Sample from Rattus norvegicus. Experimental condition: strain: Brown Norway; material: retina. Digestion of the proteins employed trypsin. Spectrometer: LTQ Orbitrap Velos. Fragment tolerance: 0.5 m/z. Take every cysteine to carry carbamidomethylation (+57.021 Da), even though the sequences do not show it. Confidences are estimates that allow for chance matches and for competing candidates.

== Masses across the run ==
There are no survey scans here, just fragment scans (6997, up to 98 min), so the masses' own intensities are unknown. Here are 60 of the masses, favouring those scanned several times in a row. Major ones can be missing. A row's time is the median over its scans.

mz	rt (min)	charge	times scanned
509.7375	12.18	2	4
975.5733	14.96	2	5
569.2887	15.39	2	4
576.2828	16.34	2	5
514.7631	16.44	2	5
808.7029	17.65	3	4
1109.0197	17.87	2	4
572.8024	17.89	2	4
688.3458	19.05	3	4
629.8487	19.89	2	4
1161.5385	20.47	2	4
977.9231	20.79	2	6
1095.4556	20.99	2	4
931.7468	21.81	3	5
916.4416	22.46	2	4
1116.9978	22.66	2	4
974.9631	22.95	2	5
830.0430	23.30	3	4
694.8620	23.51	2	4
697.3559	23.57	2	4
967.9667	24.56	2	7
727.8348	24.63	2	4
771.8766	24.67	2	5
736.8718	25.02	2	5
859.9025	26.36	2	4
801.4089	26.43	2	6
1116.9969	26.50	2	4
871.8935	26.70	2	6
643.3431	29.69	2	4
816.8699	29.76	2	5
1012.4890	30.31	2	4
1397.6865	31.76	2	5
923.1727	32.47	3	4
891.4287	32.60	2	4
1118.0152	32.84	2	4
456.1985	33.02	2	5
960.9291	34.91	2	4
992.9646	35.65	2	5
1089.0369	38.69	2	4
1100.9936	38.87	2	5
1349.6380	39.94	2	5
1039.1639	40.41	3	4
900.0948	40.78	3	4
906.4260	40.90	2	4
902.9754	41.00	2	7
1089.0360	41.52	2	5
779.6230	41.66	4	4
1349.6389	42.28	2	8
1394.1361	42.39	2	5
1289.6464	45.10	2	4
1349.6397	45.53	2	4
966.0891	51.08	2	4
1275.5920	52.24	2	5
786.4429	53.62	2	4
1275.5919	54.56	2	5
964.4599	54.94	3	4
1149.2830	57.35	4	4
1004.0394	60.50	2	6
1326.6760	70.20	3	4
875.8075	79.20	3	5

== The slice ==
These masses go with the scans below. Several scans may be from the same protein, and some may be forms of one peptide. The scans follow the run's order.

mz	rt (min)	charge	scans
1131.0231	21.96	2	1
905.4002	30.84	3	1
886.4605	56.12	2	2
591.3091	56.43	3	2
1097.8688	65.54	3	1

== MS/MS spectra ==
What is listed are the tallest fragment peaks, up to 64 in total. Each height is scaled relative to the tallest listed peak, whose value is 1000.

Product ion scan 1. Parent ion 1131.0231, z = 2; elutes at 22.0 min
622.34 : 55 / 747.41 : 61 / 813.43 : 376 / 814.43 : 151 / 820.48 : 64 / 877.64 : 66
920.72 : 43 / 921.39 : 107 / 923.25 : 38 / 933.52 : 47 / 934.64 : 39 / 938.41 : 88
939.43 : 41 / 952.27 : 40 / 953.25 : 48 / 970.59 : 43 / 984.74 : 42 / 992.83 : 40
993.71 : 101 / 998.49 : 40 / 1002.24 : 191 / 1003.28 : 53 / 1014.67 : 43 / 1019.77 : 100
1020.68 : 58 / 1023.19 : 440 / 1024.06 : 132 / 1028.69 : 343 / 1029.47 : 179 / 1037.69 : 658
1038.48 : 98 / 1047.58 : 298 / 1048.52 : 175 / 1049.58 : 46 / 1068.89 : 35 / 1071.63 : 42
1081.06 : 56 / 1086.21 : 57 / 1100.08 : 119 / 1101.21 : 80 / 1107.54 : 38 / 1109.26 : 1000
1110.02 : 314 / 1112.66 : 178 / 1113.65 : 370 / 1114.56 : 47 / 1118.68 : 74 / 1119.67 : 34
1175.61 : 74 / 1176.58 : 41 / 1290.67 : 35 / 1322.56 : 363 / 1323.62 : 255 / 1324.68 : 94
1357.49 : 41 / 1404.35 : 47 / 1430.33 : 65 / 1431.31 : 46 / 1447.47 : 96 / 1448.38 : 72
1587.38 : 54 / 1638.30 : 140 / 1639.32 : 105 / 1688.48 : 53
Peak annotations: 1037.69 (b21++); 1002.24 (b20++); 1118.68 (y11); 953.25 (b10-NH3); 970.59 (b10); 1071.63 (b11); 1357.49 (b14); 952.27 (b10-H2O); 1290.67 (y13); 1119.67 (y11 iso1)
Ranking:
1. NPLGDDEASATASKTETSQVAPA isolated at M+1	less likely, 25%
2. NPLGDDEASATASKTETSQ[Deamidated]VAPA	less likely, 15%
3. none of these	about even, 60%

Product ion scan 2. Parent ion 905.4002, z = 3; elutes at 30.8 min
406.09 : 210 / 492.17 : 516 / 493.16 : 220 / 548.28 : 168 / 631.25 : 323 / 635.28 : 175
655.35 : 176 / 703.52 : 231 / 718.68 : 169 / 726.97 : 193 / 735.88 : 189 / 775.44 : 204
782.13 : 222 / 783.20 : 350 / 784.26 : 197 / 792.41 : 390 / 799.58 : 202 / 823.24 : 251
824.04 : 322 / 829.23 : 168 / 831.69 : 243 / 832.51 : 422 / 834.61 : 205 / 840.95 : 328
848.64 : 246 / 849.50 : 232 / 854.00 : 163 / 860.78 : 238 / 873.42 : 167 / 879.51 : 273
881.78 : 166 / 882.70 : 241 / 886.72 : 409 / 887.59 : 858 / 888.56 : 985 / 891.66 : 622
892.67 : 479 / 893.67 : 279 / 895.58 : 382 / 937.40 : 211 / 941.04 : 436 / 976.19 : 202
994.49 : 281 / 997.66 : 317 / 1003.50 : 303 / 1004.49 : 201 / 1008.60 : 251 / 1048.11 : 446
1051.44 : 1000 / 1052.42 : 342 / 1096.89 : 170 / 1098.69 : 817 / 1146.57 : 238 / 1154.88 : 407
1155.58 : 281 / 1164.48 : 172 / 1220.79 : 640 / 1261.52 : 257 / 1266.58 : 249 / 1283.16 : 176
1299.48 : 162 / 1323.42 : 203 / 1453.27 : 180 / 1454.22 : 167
Peak annotations: 1051.44 (y11); 1098.69 (y21++); 1220.79 (y23++); 1048.11 (y20++); 941.04 (y18++); 832.51 (b14++); 1154.88 (b21++ or y22++); 1052.42 (y11 iso1); 631.25 (y13++); 997.66 (y19++); 994.49 (y10 or b8); 879.51 (y9); 1261.52 (y13); 860.78 (y17++ or b15++); 406.09 (b3 or y4); 834.61 (b7); 976.19 (b17++); 635.28 (y7); 1164.48 (y12)
Ranking:
1. NCMLTTLCCGKNPLGDDEASATASK	almost certain, 99%

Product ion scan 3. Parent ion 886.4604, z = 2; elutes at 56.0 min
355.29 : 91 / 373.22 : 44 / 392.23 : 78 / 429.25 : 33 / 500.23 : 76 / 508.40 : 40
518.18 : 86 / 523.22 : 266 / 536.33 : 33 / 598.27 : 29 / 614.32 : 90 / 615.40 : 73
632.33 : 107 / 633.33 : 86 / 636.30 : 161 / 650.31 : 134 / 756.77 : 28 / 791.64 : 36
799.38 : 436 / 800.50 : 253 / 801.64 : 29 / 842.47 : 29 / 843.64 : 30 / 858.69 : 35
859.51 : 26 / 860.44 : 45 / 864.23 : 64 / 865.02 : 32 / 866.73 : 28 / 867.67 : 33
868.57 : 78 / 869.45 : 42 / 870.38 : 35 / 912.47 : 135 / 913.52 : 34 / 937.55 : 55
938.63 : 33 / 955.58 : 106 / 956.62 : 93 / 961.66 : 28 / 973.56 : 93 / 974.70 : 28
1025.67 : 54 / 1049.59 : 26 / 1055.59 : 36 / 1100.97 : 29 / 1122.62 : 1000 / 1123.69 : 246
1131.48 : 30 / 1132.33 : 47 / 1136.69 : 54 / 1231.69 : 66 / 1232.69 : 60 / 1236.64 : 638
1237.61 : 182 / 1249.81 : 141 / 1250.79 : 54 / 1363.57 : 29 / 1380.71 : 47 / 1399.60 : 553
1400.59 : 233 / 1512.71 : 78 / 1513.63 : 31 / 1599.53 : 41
Peak annotations: 1122.62 (y9); 1236.64 (y10); 1399.60 (y11); 799.38 (y6); 523.22 (y4); 800.50 (y6 iso1); 1123.69 (y9 iso1); 1400.59 (y11 iso1); 1237.61 (y10 iso1); 636.30 (y5); 1249.81 (b11); 912.47 (y7); 650.31 (b6); 632.33 (b6-H2O); 955.58 (b9-H2O); 973.56 (b9); 355.29 (b4-H2O); 518.18 (b5-H2O); 1512.71 (y12); 392.23 (y3); 1231.69 (b11-H2O); 1025.67 (y8); 1250.79 (b11 iso1); 1136.69 (b10); 1380.71 (b12); 860.44 (b8); 373.22 (b4); 508.40 (a5); 913.52 (y7 iso1); 536.33 (b5); 1513.63 (y12 iso1); 842.47 (b8-H2O); 974.70 (b9 iso1)
Ranking:
1. TASIYNPIIYIMMNK	almost certain, 99%

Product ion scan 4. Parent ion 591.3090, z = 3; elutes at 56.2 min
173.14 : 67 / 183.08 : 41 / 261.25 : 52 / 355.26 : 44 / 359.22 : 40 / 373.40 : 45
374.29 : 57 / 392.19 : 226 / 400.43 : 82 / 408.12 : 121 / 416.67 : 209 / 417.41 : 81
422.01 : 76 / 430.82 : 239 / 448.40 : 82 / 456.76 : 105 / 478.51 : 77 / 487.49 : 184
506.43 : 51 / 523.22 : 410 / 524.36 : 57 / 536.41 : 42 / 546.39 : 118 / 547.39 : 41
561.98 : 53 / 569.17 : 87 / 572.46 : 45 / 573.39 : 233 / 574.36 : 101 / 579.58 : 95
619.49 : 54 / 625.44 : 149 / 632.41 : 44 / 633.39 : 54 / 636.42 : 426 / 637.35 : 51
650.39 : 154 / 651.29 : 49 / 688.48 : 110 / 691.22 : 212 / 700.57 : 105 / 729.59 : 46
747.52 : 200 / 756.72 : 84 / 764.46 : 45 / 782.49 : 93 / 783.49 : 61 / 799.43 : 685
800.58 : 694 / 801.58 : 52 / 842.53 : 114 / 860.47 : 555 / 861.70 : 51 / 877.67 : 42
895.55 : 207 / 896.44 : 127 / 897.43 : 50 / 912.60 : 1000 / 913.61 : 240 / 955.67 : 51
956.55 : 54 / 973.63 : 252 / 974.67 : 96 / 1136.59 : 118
Same neutral mass as scan 3, in a different charge state and at about the same time. Shared peaks include that scan's b8, b9, b10, y3, y4, y5, y6 and y7.
Peak annotations: 912.60 (y7); 800.58 (y13++); 799.43 (y6); 860.47 (b8); 636.42 (y5); 523.22 (y4); 973.63 (b9); 913.61 (y7 iso1); 430.82 (b8++); 392.19 (y3); 691.22 (b12++); 895.55 (y7-NH3); 747.52 (b7); 487.49 (b9++); 650.39 (b6); 625.44 (b11++); 896.44 (y7-NH3 iso1); 1136.59 (b10); 842.53 (b8-H2O); 456.76 (y7++); 700.57 (y11++); 974.67 (b9 iso1); 782.49 (y6-NH3); 569.17 (b10++); 756.72 (b13++ or y12++); 400.43 (y6++); 478.51 (b9-H2O++); 422.01 (b8-H2O++); 173.14 (b2); 783.49 (y6-NH3 iso1); 524.36 (y4 iso1); 633.39 (b6-NH3); 956.55 (b9-NH3); 561.98 (y9++); 261.25 (y2); 955.67 (b9-H2O); 637.35 (y5 iso1); 651.29 (b6 iso1); 373.40 (b4); 632.41 (b6-H2O); 355.26 (b4-H2O); 536.41 (b5)
Ranking:
1. TASIYNPIIYIMMNK	almost certain, 99%

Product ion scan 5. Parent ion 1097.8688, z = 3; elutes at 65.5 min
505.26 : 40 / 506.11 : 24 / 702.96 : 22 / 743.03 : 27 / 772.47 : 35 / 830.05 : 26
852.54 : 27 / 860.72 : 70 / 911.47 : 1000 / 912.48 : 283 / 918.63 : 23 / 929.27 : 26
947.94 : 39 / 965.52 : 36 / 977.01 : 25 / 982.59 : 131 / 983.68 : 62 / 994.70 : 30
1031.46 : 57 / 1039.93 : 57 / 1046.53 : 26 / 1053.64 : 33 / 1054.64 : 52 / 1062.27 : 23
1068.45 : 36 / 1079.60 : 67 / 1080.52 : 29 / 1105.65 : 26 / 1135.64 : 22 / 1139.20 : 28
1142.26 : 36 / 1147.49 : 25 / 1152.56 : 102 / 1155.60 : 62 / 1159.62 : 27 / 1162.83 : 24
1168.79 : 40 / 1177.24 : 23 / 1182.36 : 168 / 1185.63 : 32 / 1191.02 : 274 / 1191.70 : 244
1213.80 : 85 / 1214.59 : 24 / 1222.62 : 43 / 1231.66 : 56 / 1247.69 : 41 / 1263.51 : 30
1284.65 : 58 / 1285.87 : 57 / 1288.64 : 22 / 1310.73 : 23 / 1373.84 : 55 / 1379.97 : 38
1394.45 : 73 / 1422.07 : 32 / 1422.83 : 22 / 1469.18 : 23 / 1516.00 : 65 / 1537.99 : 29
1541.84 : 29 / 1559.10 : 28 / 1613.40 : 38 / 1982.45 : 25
Peak annotations: 911.47 (y8); 1191.02 (b22++); 1182.36 (b22-H2O++ or b22-NH3++); 982.59 (y9); 1213.80 (y11); 1155.60 (b21++); 983.68 (y9 iso1); 1284.65 (y12); 1039.93 (b19++); 505.26 (y4); 947.94 (b17++); 965.52 (y9-NH3); 1053.64 (y10)
Ranking:
1. FGENHAIM[Oxidation]GVAFTWVM[Oxidation]ALACAAPPLVGWSR	highly likely, 85%
2. none of these	less likely, 15%

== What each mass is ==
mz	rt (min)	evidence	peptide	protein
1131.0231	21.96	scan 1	NPLGDDEASATASKTETSQVAPA isolated at M+1 (only a guess)	Rho, if the peptide is right
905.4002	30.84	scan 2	NCMLTTLCCGKNPLGDDEASATASK	a variant or close relative of Rho
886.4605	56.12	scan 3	TASIYNPIIYIMMNK	Rho
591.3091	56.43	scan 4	TASIYNPIIYIMMNK	Rho
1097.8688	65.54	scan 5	FGENHAIM[Oxidation]GVAFTWVM[Oxidation]ALACAAPPLVGWSR	Rho

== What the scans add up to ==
- Scans 2, 3, 4 and 5: 3 peptides of Rhodopsin (Rho, P51489) or of its close relatives. Scan 1 may belong here too.